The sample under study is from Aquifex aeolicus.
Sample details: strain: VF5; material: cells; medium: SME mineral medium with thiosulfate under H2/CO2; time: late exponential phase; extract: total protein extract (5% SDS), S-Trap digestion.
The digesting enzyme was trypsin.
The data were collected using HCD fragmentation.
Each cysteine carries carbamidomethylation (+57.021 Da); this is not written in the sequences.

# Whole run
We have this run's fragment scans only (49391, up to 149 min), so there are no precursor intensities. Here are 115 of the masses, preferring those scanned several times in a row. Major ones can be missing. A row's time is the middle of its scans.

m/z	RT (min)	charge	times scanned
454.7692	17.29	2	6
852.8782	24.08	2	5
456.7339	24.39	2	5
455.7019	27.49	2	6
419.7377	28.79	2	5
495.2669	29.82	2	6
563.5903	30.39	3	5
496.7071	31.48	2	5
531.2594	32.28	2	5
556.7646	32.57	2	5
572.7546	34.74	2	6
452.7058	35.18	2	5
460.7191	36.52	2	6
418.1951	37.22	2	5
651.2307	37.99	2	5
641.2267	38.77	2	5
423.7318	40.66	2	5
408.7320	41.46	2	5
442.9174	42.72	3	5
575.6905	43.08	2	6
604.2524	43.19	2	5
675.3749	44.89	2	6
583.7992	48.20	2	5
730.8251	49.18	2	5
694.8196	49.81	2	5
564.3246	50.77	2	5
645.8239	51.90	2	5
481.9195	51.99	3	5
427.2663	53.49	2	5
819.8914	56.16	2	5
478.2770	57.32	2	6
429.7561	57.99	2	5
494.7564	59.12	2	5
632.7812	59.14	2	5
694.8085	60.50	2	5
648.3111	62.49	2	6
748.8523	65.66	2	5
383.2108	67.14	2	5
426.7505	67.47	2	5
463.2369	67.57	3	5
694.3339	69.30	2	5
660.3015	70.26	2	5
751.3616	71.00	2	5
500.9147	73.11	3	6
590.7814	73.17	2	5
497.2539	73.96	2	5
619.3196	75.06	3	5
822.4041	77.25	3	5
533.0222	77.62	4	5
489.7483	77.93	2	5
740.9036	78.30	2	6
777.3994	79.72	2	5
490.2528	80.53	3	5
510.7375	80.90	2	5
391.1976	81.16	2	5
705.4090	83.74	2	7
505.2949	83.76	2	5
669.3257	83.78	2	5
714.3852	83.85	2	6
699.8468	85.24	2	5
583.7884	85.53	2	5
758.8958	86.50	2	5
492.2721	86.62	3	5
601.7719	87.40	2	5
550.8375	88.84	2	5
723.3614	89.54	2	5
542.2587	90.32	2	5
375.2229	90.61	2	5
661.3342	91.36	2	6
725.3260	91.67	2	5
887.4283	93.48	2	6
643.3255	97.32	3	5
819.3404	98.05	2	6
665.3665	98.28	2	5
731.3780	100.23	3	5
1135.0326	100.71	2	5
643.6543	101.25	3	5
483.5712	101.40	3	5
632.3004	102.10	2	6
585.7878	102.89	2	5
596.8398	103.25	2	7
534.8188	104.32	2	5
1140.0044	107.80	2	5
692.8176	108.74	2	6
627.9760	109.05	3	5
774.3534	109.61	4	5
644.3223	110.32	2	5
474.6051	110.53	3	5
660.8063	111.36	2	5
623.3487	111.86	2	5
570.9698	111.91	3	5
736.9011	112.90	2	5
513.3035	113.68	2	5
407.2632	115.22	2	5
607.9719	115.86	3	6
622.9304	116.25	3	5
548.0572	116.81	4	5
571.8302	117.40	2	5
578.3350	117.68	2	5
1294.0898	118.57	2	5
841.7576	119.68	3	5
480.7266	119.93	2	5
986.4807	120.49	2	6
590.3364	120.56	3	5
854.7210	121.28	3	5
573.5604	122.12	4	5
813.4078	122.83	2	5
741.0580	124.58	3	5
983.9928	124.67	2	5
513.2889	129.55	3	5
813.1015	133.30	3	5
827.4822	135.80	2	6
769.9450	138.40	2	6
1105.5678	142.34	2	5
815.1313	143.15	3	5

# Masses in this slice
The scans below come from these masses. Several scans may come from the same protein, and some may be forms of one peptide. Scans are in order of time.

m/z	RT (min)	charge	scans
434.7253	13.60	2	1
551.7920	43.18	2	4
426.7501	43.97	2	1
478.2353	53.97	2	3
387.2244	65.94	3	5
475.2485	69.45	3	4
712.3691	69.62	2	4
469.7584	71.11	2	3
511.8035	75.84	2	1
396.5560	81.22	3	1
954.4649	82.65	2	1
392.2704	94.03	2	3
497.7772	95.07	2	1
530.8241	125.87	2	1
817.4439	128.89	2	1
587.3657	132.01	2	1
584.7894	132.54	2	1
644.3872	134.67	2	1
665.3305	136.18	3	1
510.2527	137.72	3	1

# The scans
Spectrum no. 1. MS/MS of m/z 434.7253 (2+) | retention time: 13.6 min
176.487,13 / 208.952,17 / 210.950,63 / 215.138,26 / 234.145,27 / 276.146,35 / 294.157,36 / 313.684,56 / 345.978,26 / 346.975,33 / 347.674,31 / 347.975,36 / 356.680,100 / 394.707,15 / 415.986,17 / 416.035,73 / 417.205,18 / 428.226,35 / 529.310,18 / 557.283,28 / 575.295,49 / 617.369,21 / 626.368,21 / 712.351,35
Marked peaks:
- 356.680: y6^2
- 575.295: y5
- 294.157: b3
- 276.146: b3-H2O
- 428.226: y4
- 712.351: y6
- 347.674: y6-H2O^2
- 557.283: y5-H2O
- 234.145: y2
Plausible peptides:
- GVHFGHSK (prob. 0.99)

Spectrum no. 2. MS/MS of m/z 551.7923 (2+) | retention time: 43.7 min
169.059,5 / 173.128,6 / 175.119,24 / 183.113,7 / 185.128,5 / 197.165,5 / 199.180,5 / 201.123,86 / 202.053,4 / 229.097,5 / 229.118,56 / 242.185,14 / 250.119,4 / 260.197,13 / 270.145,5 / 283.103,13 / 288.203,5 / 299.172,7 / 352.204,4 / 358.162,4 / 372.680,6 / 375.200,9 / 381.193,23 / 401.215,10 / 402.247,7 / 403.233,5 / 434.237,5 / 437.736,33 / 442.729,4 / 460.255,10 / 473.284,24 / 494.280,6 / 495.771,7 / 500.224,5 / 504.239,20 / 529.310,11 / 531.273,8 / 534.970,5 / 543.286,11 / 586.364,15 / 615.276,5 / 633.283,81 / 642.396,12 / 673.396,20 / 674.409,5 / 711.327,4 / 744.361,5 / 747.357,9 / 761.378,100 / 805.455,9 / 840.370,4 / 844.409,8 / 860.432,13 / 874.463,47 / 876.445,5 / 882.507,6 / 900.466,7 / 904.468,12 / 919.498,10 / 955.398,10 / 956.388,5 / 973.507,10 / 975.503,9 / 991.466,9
Marked peaks:
- 761.378: y6
- 201.123: a2
- 633.283: y5
- 229.118: b2
- 874.463: y7
- 437.736: y7^2
- 175.119: y1
- 381.193: y6^2
- 504.239: y4
- 242.185: IK internal
- 375.200: y3
- 372.680: y6-NH3^2
- 494.280: y8^2
- 615.276: y5-H2O
Plausible peptides:
- DIIKEEAER (prob. 0.99)

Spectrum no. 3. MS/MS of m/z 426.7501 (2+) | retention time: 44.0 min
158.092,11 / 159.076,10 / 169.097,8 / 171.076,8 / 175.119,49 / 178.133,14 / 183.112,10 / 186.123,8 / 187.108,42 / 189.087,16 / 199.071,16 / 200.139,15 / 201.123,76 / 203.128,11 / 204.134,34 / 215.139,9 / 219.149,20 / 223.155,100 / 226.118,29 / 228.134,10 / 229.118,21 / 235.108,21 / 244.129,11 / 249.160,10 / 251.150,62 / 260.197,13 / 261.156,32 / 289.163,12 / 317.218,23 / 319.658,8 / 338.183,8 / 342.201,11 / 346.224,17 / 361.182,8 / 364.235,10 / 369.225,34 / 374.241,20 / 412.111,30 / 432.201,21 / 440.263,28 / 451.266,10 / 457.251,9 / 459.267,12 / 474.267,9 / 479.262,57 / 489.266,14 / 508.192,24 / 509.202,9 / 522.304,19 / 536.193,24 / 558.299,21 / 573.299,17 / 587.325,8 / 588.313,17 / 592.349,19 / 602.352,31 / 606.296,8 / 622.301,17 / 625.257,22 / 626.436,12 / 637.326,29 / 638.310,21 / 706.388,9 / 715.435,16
Marked peaks:
- 223.155: a2
- 251.150: b2
- 479.262: b4
- 261.156: y2
- 602.352: y5
- 374.241: y3
- 592.349: b5
- 346.224: b3-H2O
- 715.435: y6
- 489.266: y4
- 244.129: y2-NH3
- 342.201: IID internal
- 364.235: b3
- 451.266: a4
- 706.388: b6
Plausible peptides:
- HIIDLNK (prob. 0.99)

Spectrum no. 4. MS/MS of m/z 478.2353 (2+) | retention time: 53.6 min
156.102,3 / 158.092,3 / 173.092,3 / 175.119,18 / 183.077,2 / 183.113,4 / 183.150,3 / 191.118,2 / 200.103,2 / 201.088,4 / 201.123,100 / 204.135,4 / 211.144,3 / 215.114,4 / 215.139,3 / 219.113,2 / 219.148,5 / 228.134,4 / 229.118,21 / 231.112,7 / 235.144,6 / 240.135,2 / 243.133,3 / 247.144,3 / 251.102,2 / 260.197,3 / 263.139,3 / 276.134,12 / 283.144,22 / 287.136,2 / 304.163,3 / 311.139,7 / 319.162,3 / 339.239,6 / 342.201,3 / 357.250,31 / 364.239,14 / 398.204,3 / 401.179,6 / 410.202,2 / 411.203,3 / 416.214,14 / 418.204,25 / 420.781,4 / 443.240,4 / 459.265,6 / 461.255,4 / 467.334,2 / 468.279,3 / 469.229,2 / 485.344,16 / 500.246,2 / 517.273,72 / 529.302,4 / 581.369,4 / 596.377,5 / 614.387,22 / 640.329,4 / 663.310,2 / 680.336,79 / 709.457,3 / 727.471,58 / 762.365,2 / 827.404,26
Marked peaks:
- 680.336: y5
- 517.273: y4
- 827.404: y6
- 418.204: y3
- 175.119: y1
- 276.134: b3
- 401.179: y3-NH3
- 304.163: y2
- 158.092: y1-NH3
- 500.246: y4-NH3
- 663.310: y5-NH3
- 469.229: precursor-H2O^2
- 287.136: y2-NH3
Plausible peptides:
- GAFYVNER (prob. 0.99)

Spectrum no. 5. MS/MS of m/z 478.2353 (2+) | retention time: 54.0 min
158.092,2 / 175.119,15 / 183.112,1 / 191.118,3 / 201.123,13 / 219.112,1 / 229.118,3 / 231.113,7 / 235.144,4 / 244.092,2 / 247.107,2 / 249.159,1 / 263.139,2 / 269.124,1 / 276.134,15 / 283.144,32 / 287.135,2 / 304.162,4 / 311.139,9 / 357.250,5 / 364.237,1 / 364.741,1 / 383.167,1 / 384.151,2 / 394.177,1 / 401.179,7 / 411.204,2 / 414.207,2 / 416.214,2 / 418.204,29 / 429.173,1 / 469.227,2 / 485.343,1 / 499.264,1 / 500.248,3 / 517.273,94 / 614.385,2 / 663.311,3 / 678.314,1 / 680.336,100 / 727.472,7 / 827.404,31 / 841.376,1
Same precursor as scan 4 and at about the same time. The peaks in common include scan 4's b3, y1, y2, y3, y4, y5 and y6.
Marked peaks:
- 680.336: y5
- 517.273: y4
- 283.144: FY-CO internal
- 827.404: y6
- 418.204: y3
- 276.134: b3
- 175.119: y1
- 311.139: FY internal
- 401.179: y3-NH3
- 235.144: YV-CO internal
- 304.162: y2
- 663.311: y5-NH3
- 191.118: AF-CO internal
- 500.248: y4-NH3
- 287.135: y2-NH3
- 469.227: precursor-H2O^2
- 244.092: NE internal
- 263.139: YV internal
- 158.092: y1-NH3
- 414.207: y6^2
- 219.112: AF internal
- 499.264: y4-H2O
Plausible peptides:
- GAFYVNER (prob. 0.99)

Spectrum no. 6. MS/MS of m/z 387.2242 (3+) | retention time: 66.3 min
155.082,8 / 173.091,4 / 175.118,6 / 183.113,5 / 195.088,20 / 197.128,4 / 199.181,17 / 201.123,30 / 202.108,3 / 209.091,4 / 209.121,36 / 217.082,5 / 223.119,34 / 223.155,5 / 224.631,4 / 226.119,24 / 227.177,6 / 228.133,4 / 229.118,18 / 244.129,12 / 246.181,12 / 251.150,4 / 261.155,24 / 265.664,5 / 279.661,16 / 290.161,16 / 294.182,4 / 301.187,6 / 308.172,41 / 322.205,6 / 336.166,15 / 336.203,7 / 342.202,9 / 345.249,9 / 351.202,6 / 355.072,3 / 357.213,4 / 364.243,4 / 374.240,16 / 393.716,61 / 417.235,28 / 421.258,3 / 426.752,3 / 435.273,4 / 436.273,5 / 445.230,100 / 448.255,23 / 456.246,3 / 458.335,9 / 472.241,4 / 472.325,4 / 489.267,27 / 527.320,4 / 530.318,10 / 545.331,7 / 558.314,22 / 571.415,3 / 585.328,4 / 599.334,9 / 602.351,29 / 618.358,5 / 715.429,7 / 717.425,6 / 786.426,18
Against scan 3, this peptide measures about 307.17 Da heavier. Shared peaks include scan 3's y2, y3, y4, y5 and y6. Shifted by that mass: that scan's b2 to 558.314 (b5 here), b4 to 786.426 (b7 here).
Marked peaks:
- 445.230: b4
- 393.716: b7^2
- 308.172: b3
- 223.119: b4^2
- 201.123: ID-CO internal
- 602.351: y5
- 417.235: a4
- 489.267: y4
- 261.155: y2
- 558.314: b5
- 195.088: b2
- 229.118: ID internal
- 786.426: b7
- 199.181: II-CO internal
- 279.661: b5^2
- 374.240: y3
- 290.161: b3-H2O
- 244.129: y2-NH3
- 530.318: a5
- 342.202: IID internal
- 336.203: b6^2
- 715.429: y6
- 227.177: II internal
- 223.155: IH-CO internal
- 472.241: y4-NH3
- 585.328: y5-NH3
- 228.133: LN internal
- 357.213: y3-NH3
- 251.150: IH internal
- 426.752: y7^2
- 456.246: IDLN internal
- 421.258: GIHI internal
Plausible peptides:
- HGIHIIDLNK (prob. 0.99)

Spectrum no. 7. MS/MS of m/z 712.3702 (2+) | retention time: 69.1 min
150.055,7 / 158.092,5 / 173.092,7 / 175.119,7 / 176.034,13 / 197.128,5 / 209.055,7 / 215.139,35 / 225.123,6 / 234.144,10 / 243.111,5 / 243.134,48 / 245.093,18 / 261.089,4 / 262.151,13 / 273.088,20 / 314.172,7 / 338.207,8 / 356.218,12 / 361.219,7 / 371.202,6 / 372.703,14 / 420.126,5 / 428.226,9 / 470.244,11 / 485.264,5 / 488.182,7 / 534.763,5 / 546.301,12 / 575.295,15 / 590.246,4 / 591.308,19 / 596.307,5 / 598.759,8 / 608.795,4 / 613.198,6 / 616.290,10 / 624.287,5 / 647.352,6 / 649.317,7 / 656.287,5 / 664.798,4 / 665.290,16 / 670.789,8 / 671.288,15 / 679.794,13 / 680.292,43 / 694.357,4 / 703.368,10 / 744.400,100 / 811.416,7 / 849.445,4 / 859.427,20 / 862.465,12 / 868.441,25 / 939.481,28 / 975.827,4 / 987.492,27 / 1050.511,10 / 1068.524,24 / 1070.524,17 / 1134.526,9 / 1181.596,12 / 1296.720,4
Compared with scan 1, the neutral mass is about 555.29 Da heavier. Recurring here: that scan's y2, y4 and y5. Moved by the same mass: scan 1's b3 to 849.445 (b8 here).
Marked peaks:
- 243.134: b2
- 215.139: a2
- 939.481: y9
- 868.441: y8
- 1068.524: y10
- 591.308: y11^2
- 575.295: y5
- 1181.596: y11
- 356.218: b3
- 470.244: y9^2
- 234.144: y2
- 1050.511: y10-H2O
- 703.368: precursor-H2O^2
- 428.226: y4
- 338.207: b3-H2O
- 811.416: y7
- 314.172: LEA internal
- 225.123: b2-H2O
- 371.202: y3
- 534.763: y10^2
- 485.264: b4
- 849.445: b8
Plausible peptides:
- ELLEAGVHFGHSK (prob. 0.99)

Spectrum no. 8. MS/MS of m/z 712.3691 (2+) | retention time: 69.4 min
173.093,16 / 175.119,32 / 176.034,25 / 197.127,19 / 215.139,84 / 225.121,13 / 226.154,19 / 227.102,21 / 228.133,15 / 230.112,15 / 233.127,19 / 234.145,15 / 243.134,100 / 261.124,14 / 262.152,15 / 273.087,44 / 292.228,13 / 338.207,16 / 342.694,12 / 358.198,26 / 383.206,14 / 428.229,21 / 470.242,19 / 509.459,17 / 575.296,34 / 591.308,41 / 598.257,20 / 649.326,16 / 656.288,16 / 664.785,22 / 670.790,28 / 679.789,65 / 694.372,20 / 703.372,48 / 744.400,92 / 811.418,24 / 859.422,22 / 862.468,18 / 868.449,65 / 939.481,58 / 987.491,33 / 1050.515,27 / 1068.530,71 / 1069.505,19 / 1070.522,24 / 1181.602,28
Same precursor as scan 7 and at about the same time. The peaks in common include that scan's y5, y7, y8, y9, y9^2, y10, y11 and y11^2.
Marked peaks:
- 243.134: b2
- 215.139: a2
- 1068.530: y10
- 868.449: y8
- 939.481: y9
- 703.372: precursor-H2O^2
- 591.308: y11^2
- 575.296: y5
- 1181.602: y11
- 1050.515: y10-H2O
- 811.418: y7
- 428.229: y4
- 694.372: b7-H2O
- 470.242: y9^2
- 338.207: b3-H2O
- 228.133: AGV internal
- 234.145: y2
- 225.121: b2-H2O
Plausible peptides:
- ELLEAGVHFGHSK (prob. 0.99)

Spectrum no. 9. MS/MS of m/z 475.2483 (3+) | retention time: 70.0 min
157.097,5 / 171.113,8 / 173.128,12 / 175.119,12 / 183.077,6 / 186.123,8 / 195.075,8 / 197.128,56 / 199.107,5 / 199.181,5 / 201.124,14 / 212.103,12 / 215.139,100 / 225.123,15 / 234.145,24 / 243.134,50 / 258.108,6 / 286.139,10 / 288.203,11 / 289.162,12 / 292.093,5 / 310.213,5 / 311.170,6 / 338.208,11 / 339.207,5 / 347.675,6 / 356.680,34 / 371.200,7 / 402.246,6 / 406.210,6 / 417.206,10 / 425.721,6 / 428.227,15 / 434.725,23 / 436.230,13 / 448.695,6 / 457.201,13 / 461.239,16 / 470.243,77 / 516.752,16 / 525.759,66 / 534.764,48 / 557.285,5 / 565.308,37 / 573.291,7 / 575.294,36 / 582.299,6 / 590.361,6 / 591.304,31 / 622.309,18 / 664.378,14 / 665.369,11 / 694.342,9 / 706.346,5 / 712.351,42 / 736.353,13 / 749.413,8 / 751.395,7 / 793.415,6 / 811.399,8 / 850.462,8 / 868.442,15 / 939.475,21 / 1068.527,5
The same neutral mass as scan 8, in a different charge state. Shared peaks include scan 8's y2, y4, y5, y8, y9, y9^2, y10 and y11^2.
Marked peaks:
- 215.139: a2
- 470.243: y9^2
- 525.759: y10-H2O^2
- 243.134: b2
- 534.764: y10^2
- 712.351: y6
- 575.294: y5
- 356.680: y6^2
- 591.304: y11^2
- 234.145: y2
- 434.725: y8^2
- 939.475: y9
- 461.239: y9-H2O^2
- 428.227: y4
- 868.442: y8
- 225.123: b2-H2O
- 338.208: b3-H2O
- 694.342: y6-H2O
- 371.200: y3
- 793.415: y7-H2O
- 582.299: y11-H2O^2
- 406.210: y7^2
- 425.721: y8-H2O^2
- 258.108: EAG internal
- 347.675: y6-H2O^2
- 1068.527: y10
- 157.097: GV internal
- 557.285: y5-H2O
Plausible peptides:
- ELLEAGVHFGHSK (prob. 0.99)

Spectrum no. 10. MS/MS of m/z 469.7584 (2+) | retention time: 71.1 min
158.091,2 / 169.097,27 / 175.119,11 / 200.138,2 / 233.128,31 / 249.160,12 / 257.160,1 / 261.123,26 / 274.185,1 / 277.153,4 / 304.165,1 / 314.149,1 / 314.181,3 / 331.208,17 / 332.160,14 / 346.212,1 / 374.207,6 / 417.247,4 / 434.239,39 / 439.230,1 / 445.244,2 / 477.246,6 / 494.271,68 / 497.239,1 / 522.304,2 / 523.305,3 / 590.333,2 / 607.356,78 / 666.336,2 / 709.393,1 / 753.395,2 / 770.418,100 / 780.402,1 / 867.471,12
Marked peaks:
- 770.418: y6
- 607.356: y5
- 494.271: y4
- 434.239: y7^2
- 233.128: PY-CO internal
- 169.097: b2
- 261.123: PY internal
- 331.208: y3
- 332.160: b3
- 867.471: y7
- 249.160: YI-CO internal
- 175.119: y1
- 374.207: PYI internal
- 477.246: y4-NH3
- 417.247: a4
- 277.153: YI internal
- 314.181: y3-NH3
- 445.244: b4
- 158.091: y1-NH3
- 590.333: y5-NH3
- 753.395: y6-NH3
- 274.185: y2
- 257.160: y2-NH3
- 497.239: YIYG internal
- 314.149: b3-H2O
- 304.165: a3
Plausible peptides:
- APYIYGVR (prob. 0.99)

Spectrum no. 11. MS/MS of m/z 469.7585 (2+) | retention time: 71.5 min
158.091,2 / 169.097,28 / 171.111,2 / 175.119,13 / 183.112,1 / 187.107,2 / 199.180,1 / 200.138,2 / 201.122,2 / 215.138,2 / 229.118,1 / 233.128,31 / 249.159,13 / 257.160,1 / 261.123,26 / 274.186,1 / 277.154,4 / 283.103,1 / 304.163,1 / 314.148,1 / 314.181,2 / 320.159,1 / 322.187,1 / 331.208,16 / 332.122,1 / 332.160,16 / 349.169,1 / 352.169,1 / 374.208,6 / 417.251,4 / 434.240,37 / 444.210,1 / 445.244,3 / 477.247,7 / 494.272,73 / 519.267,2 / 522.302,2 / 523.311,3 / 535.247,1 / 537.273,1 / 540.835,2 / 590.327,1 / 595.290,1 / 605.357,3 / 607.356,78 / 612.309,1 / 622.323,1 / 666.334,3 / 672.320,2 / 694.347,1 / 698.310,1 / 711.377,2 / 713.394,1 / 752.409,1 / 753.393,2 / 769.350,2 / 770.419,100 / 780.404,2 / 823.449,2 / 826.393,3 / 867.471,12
Same precursor as scan 10 and at about the same time. The peaks in common include that scan's y1, y2, y3, y4, y5, y6, y7 and y7^2.
Marked peaks:
- 770.419: y6
- 607.356: y5
- 494.272: y4
- 434.240: y7^2
- 233.128: PY-CO internal
- 169.097: b2
- 261.123: PY internal
- 331.208: y3
- 332.160: b3
- 249.159: YI-CO internal
- 175.119: y1
- 867.471: y7
- 477.247: y4-NH3
- 374.208: PYI internal
- 417.251: a4
- 277.154: YI internal
- 445.244: b4
- 314.181: y3-NH3
- 753.393: y6-NH3
- 158.091: y1-NH3
- 537.273: PYIY internal
- 320.159: YGV internal
- 314.148: b3-H2O
- 590.327: y5-NH3
- 274.186: y2
- 304.163: a3
- 257.160: y2-NH3
Plausible peptides:
- APYIYGVR (prob. 0.99)

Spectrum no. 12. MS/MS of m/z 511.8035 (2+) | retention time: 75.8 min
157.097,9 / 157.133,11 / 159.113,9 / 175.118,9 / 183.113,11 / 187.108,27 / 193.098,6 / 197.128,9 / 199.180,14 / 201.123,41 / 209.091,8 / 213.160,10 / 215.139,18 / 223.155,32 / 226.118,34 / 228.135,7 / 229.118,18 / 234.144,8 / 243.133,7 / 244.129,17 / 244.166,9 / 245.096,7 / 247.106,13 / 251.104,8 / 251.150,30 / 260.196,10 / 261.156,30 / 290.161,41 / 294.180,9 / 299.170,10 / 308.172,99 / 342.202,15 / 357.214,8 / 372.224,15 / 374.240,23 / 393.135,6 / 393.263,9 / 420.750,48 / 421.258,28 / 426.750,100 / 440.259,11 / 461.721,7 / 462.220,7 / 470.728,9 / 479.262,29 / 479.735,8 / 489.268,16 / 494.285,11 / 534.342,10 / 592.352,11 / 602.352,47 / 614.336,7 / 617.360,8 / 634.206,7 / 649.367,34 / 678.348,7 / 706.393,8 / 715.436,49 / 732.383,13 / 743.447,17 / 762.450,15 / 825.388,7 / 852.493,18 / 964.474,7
Against scan 6, this peptide measures about 137.06 Da lighter. Recurring here: scan 6's y2, y3, y4, y5, y6 and y7^2. Moved by the same mass: that scan's b4 to 308.172 (b3 here), b5 to 421.258 (b4 here), b7 to 649.367 (b6 here).
Marked peaks:
- 426.750: y7^2
- 308.172: b3
- 715.436: y6
- 602.352: y5
- 290.161: b3-H2O
- 201.123: ID-CO internal
- 649.367: b6
- 223.155: IH-CO internal
- 261.156: y2
- 251.150: IH internal
- 479.262: HIID internal
- 421.258: b4
- 374.240: y3
- 852.493: y7
- 229.118: ID internal
- 244.129: y2-NH3
- 489.268: y4
- 342.202: IID internal
- 762.450: b7
- 534.342: b5
- 393.263: a4
- 357.214: y3-NH3
- 228.135: LN internal
Plausible peptides:
- GIHIIDLNK (prob. 0.99)

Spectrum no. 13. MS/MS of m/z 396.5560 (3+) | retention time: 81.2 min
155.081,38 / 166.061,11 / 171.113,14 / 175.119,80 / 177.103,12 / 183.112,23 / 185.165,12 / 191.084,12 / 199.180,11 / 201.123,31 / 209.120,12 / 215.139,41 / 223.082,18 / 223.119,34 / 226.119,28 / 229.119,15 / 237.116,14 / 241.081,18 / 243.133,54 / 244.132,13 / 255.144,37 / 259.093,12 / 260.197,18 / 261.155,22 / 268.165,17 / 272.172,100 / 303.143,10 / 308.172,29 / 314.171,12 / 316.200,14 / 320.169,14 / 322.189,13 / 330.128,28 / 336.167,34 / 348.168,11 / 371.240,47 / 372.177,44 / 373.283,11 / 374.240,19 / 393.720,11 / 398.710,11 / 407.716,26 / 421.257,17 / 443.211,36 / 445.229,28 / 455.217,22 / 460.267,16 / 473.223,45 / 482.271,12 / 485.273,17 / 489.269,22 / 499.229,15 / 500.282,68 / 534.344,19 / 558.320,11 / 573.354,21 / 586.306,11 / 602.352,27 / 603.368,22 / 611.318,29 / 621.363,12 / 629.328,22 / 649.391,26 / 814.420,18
Against scan 6, this peptide measures about 28.00 Da heavier. Shared peaks include scan 6's y2, y3, y4 and y5. Moved by the same mass, divided by the ion's charge: that scan's b2 to 223.082, b3 to 336.167, b4 to 473.223, b4^2 to 237.116, b5 to 586.306.
Marked peaks:
- 473.223: b4
- 336.167: b3
- 308.172: a3
- 445.229: a4
- 602.352: y5
- 407.716: b7^2
- 455.217: b4-H2O
- 489.269: y4
- 261.155: y2
- 374.240: y3
- 223.082: b2
- 814.420: b7
- 421.257: GIHI internal
- 237.116: b4^2
- 244.132: y2-NH3
- 586.306: b5
- 398.710: b7-H2O^2
- 166.061: b1
Plausible peptides:
- (+27.99)-HGIHIIDLNK (prob. 0.70)
- anything else (prob. 0.30)

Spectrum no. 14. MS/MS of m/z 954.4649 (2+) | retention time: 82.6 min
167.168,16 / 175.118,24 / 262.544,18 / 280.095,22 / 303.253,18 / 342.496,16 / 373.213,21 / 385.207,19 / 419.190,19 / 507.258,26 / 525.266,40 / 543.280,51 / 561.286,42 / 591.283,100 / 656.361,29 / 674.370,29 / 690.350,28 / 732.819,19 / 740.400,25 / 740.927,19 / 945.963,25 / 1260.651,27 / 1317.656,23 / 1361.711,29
Marked peaks:
- 591.283: y5
- 1361.711: y12
- 690.350: y6
- 1260.651: y11
- 945.963: precursor-NH3^2
- 1317.656: b12
Plausible peptides:
- ESTTQTAEELKVPSMEK (prob. 0.90)

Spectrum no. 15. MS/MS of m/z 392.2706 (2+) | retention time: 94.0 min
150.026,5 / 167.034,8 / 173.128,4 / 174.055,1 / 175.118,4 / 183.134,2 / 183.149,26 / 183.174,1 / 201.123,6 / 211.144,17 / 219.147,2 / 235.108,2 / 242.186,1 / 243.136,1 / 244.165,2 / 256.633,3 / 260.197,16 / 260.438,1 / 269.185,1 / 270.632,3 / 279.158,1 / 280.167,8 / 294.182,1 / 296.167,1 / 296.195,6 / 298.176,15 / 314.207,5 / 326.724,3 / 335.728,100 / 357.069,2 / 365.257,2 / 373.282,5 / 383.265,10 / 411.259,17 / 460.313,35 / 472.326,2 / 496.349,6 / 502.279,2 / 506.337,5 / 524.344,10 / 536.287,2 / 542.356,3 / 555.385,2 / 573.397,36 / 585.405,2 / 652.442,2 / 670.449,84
Marked peaks:
- 335.728: y6^2
- 670.449: y6
- 573.397: y5
- 460.313: y4
- 183.149: a2
- 411.259: b4
- 211.144: b2
- 260.197: y2
- 298.176: PLS internal
- 383.265: precursor-H2O^2
- 524.344: b5
- 280.167: PLS-H2O internal
- 201.123: LS internal
- 496.349: a5
- 296.195: LSI-H2O internal
- 314.207: LSI internal
- 373.282: y3
- 506.337: b5-H2O
- 173.128: LS-CO internal
- 326.724: y6-H2O^2
- 652.442: y6-H2O
- 555.385: y5-H2O
- 242.186: y2-H2O
Plausible peptides:
- IPLSILK (prob. 0.99)

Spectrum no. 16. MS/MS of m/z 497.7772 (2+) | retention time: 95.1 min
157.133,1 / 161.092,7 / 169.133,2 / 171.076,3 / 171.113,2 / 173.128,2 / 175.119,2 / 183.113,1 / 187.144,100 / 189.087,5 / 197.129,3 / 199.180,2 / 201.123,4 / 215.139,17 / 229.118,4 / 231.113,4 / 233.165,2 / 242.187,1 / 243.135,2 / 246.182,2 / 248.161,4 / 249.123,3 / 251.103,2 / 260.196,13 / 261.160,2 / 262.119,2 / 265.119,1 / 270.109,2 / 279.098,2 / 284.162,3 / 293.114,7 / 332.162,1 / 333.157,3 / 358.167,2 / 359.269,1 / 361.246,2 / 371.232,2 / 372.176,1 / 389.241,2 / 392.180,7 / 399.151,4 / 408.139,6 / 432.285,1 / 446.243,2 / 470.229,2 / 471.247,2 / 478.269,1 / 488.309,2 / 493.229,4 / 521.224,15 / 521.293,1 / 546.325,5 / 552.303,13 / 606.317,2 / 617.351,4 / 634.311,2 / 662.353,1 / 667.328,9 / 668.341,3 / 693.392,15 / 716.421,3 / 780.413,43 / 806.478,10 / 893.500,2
Marked peaks:
- 187.144: a2
- 780.413: y6
- 215.139: b2
- 521.224: LDYE internal
- 552.303: y4
- 260.196: y2
- 667.328: y5
- 293.114: YE internal
- 392.180: LDY internal
- 408.139: DYE internal
- 229.118: LD internal
- 201.123: LD-CO internal
- 197.129: b2-H2O
- 279.098: DY internal
- 371.232: y3-H2O
- 251.103: DY-CO internal
- 243.135: EI internal
- 893.500: y7
- 389.241: y3
- 606.317: b5
- 265.119: YE-CO internal
- 242.187: y2-H2O
Plausible peptides:
- TILDYEIK (prob. 0.99)
Apparently also in the isolation window: STLFNALTK, 2+, precursor 497.78. Ions: b2 189.087, y2 248.161, y3 361.246, y4 432.285, y5 546.325, y6 693.392, y7 806.478

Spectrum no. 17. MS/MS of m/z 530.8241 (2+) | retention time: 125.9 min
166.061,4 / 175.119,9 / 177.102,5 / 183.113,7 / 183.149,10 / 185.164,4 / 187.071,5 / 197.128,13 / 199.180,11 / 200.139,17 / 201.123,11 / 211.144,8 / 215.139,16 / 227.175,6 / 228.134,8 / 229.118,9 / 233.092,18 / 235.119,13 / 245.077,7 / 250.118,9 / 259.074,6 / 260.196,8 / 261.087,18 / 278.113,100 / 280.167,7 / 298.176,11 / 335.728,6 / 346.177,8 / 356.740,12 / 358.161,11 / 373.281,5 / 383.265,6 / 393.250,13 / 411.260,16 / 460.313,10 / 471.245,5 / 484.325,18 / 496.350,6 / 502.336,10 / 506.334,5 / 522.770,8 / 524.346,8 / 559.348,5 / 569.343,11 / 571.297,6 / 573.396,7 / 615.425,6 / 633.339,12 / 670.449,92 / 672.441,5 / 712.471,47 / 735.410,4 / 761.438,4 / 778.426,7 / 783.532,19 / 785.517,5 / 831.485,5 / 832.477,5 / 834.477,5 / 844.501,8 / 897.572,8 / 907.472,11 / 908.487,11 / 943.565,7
Against scan 15, the neutral mass is about 277.11 Da heavier. Recurring here: scan 15's y2, y3, y4, y5, y6 and y6^2.
Marked peaks:
- 278.113: b2
- 670.449: y6
- 783.532: y7
- 261.087: b2-NH3
- 411.260: IPLS internal
- 298.176: PLS internal
- 460.313: y4
- 250.118: a2
- 260.196: y2
- 524.346: PLSIL internal
- 897.572: y8
- 573.396: y5
- 280.167: PLS-H2O internal
- 383.265: y7-H2O^2
- 335.728: y6^2
- 373.281: y3
Plausible peptides:
- YNIPLSILK (prob. 0.99)

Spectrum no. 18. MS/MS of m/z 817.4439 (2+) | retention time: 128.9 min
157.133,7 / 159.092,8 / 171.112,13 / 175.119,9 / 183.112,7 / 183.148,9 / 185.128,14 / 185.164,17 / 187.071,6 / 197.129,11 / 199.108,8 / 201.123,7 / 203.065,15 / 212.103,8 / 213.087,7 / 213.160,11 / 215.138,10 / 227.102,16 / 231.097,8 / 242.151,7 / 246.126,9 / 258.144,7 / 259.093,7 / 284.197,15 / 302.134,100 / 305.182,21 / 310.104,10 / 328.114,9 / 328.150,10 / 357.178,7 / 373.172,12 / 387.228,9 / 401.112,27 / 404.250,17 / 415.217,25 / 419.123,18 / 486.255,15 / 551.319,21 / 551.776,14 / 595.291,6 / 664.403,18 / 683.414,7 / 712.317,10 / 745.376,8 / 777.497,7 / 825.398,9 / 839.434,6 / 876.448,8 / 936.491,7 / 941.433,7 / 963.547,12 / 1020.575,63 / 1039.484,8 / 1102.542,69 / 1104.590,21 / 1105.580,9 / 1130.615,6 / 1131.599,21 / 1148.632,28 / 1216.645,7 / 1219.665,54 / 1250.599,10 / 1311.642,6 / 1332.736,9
Marked peaks:
- 302.134: b3
- 1020.575: y10
- 1219.665: y12
- 1148.632: y11
- 415.217: b4
- 551.319: y5
- 305.182: y3
- 1131.599: y11-NH3
- 664.403: y6
- 185.164: VI-CO internal
- 404.250: y4
- 284.197: VIA internal
- 203.065: b2
- 486.255: b5
- 185.128: IA internal
- 963.547: y9
- 213.160: VI internal
- 387.228: y4-NH3
- 1332.736: y13
- 357.178: GGEI internal
- 258.144: VGT internal
- 157.133: IA-CO internal
- 187.071: GE internal
- 1130.615: y11-H2O
Plausible peptides:
- SDVIAQGGEILFVGTK (prob. 0.99)

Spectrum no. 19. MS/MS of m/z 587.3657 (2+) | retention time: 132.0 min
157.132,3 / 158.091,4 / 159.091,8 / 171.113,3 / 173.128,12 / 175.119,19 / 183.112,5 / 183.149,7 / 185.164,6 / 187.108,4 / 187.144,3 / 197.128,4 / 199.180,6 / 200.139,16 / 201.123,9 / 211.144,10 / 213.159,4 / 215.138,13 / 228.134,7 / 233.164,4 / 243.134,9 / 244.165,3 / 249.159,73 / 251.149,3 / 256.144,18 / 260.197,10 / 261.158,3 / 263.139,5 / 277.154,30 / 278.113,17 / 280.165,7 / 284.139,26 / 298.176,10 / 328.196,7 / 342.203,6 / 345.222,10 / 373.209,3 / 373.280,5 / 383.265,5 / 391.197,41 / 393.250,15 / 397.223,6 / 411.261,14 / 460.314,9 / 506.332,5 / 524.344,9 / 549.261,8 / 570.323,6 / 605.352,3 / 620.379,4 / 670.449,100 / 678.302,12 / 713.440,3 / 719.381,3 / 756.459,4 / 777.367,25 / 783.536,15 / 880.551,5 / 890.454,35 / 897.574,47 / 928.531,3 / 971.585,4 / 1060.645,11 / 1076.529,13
Relative to scan 17, this peptide measures about 113.08 Da heavier. The peaks in common include scan 17's y2, y3, y4, y6, y7 and y8. Moved by the same mass: scan 17's b2 to 391.197 (b3 here).
Marked peaks:
- 670.449: y6
- 249.159: a2
- 897.574: y8
- 391.197: b3
- 277.154: b2
- 278.113: YN internal
- 200.139: NI-CO internal
- 783.536: y7
- 411.261: IPLS internal
- 173.128: LS-CO internal
- 1060.645: y9
- 298.176: PLS internal
- 211.144: IP internal
- 260.197: y2
- 201.123: LS internal
- 460.314: y4
- 524.344: PLSIL internal
- 228.134: NI internal
- 183.149: IP-CO internal
- 280.165: PLS-H2O internal
- 880.551: y8-NH3
- 383.265: y7-H2O^2
- 373.280: y3
- 183.112: LS-H2O internal
Plausible peptides:
- LYNIPLSILK (prob. 0.99)

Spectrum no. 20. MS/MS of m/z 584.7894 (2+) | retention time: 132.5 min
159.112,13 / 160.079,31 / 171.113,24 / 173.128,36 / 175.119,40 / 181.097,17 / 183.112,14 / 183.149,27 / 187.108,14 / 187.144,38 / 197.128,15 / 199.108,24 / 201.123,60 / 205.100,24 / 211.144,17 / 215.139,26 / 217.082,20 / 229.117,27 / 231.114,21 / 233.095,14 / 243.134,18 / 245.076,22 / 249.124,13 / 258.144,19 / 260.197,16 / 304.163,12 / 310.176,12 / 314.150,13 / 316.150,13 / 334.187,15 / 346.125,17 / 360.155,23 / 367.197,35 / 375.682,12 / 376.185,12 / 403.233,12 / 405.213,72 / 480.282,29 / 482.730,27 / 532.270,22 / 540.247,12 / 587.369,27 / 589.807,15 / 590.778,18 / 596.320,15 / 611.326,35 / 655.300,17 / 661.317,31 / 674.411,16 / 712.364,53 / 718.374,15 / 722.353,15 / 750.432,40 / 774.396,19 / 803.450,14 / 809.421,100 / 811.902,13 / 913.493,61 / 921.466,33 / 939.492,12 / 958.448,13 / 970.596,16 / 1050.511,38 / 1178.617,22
Marked peaks: -
Plausible peptides: no reliable match

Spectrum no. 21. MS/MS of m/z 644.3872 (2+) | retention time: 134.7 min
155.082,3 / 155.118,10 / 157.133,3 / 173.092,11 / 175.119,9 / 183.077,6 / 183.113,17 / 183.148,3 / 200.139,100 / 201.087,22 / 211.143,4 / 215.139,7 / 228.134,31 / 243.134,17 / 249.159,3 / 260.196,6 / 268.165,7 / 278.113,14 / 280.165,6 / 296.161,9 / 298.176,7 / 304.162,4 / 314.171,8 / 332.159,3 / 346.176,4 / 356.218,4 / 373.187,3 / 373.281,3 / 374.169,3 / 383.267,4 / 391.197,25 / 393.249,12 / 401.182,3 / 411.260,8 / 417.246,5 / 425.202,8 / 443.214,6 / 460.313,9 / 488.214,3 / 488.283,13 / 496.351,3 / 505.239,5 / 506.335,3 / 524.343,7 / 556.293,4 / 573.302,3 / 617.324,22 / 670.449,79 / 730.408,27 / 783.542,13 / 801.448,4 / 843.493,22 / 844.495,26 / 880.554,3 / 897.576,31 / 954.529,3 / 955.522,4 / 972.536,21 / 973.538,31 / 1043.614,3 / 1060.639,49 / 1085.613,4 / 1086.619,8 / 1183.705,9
Against scan 19, the neutral mass is about 114.04 Da heavier. The peaks in common include that scan's y2, y3, y4, y6, y8 and y9. Shifted by that mass: that scan's b2 to 391.197 (b3 here), b3 to 505.239 (b4 here).
Marked peaks:
- 200.139: a2
- 670.449: y6
- 1060.639: y9
- 897.576: y8
- 228.134: b2
- 391.197: b3
- 278.113: YN internal
- 460.313: y4
- 411.260: IPLS internal
- 524.343: PLSIL internal
- 298.176: PLS internal
- 260.196: y2
- 280.165: PLS-H2O internal
- 505.239: b4
- 211.143: IP internal
- 383.267: y7-H2O^2
- 373.281: y3
- 374.169: b3-NH3
- 880.554: y8-NH3
- 373.187: b3-H2O
- 1043.614: y9-NH3
- 488.214: b4-NH3
- 183.148: IP-CO internal
Plausible peptides:
- NLYNIPLSILK (prob. 0.99)
Apparently also in the isolation window: EAIELLEALER, 2+, precursor 643.35. Ions: y1 175.119, b2 201.087, y2 304.162, b3 314.171, y3 417.246, b4 443.214, y4 488.283, y5 617.324, y6 730.408, y7 843.493, y8 972.536, y9 1085.613

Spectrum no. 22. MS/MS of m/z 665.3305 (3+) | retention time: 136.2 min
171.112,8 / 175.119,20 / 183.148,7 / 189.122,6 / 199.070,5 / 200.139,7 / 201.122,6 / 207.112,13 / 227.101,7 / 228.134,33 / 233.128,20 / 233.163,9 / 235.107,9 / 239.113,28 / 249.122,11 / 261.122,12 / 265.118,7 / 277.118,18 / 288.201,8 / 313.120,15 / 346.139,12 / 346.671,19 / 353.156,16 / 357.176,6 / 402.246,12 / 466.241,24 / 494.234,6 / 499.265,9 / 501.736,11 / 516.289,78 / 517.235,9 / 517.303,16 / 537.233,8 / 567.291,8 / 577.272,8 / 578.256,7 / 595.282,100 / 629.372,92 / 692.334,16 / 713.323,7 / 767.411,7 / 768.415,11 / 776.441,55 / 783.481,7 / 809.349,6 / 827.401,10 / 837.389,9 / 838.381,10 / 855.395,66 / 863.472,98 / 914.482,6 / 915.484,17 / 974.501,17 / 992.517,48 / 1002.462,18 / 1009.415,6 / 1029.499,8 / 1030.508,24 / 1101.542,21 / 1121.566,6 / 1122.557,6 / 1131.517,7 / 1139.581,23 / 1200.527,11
Marked peaks:
- 595.282: b5
- 863.472: y7
- 629.372: y5
- 516.289: y4
- 855.395: b7
- 776.441: y6
- 992.517: y8
- 228.134: NL internal
- 239.113: b2
- 466.241: b4
- 1139.581: y9
- 175.119: y1
- 233.128: PY-CO internal
- 346.671: b6^2
- 1002.462: b8
- 277.118: FE internal
- 974.501: y8-H2O
- 353.156: b3
- 692.334: b6
- 207.112: SF-CO internal
- 402.246: y3
- 261.122: PY internal
- 1200.527: b10-H2O
- 249.122: FE-CO internal
- 501.736: b8^2
- 827.401: a7
- 235.107: SF internal
- 499.265: y4-NH3
- 837.389: b7-H2O
- 537.233: EPYF internal
- 577.272: b5-H2O
- 288.201: y2
- 567.291: a5
- 578.256: b5-NH3
- 200.139: NL-CO internal
- 1131.517: b9
- 227.101: EP internal
- 1122.557: y9-NH3
- 494.234: HNLE internal
- 357.176: NLE internal
- 1121.566: y9-H2O
Plausible peptides:
- THNLEPYFESFINNLR (prob. 0.99)

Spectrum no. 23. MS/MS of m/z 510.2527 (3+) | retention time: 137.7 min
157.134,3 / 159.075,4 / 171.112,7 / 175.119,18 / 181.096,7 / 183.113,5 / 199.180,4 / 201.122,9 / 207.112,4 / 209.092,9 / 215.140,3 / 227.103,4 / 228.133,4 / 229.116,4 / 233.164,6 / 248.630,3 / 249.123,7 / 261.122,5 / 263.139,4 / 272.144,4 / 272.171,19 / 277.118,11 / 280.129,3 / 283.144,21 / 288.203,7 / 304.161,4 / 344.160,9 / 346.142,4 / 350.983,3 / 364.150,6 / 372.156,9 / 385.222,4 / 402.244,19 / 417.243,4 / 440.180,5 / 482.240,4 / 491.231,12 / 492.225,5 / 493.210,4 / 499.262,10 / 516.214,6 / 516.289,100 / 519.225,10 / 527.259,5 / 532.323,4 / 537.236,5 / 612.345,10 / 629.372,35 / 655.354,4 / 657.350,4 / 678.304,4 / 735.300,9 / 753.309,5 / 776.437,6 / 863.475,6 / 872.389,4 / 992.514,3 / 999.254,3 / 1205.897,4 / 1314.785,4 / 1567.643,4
Compared with scan 22, the neutral mass is about 465.23 Da lighter. Shared peaks include that scan's y1, y2, y3, y4, y5, y6, y7 and y8. Shifted by that mass: that scan's b6 to 227.103 (b2 here), b8 to 537.236 (b4 here).
Marked peaks:
- 516.289: y4
- 629.372: y5
- 402.244: y3
- 175.119: y1
- 277.118: FE internal
- 519.225: b4-H2O
- 612.345: y5-NH3
- 499.262: y4-NH3
- 209.092: b2-H2O
- 735.300: b6-H2O
- 372.156: b3-H2O
- 249.123: FE-CO internal
- 288.203: y2
- 863.475: y7
- 364.150: FES internal
- 776.437: y6
- 753.309: b6
- 261.122: PY internal
- 537.236: b4
- 440.180: YFE internal
- 346.142: FES-H2O internal
- 227.103: b2
- 385.222: y3-NH3
- 228.133: IN internal
- 992.514: y8
Plausible peptides:
- EPYFESFINNLR (prob. 0.99)

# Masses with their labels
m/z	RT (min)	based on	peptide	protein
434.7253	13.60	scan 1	GVHFGHSK	rpsB
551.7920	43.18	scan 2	DIIKEEAER	rpsB
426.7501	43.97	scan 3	HIIDLNK	rpsB
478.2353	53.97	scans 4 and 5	GAFYVNER	rpsB
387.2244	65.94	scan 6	HGIHIIDLNK	rpsB
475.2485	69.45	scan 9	ELLEAGVHFGHSK	rpsB
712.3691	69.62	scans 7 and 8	ELLEAGVHFGHSK	rpsB
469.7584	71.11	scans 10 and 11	APYIYGVR	rpsB
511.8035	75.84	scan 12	GIHIIDLNK	rpsB
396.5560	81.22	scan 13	(+27.99)-HGIHIIDLNK (uncertain)	rpsB, if the peptide is right
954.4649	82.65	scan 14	ESTTQTAEELKVPSMEK	aq_1201
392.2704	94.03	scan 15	IPLSILK	aq_1201
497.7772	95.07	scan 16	TILDYEIK	aq_1201
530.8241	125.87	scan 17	YNIPLSILK	aq_1201
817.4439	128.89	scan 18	SDVIAQGGEILFVGTK	rpsB
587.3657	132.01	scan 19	LYNIPLSILK	aq_1201
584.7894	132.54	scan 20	not assigned	-
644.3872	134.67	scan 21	NLYNIPLSILK	aq_1201
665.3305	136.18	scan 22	THNLEPYFESFINNLR	KRT1 of Homo sapiens (or a close relative), a contaminant
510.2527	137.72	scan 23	EPYFESFINNLR	KRT1 of Homo sapiens (or a close relative), a contaminant

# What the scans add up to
- Scans 1, 2, 3, 4, 5, 6, 7, 8, 9, 10, 11, 12 and 18: 9 peptides of Small ribosomal subunit protein uS2 (rpsB, O67809). These scans cover residues 8-20, 28-45, 58-73, 78-86 and 88-95 of its 274 residues. Scan 13 may belong here too.
- Scans 14, 15, 16, 17, 19 and 21: 6 peptides of Uncharacterized protein aq_1201 (aq_1201, O67257). These scans cover residues 25-41, 70-80 and 84-91 of its 112 residues.
- Scans 22 and 23: 2 peptides of Keratin, type II cytoskeletal 1 (KRT1, P04264, Homo sapiens), a common contaminant. These scans cover residues 224-239 of its 644 residues.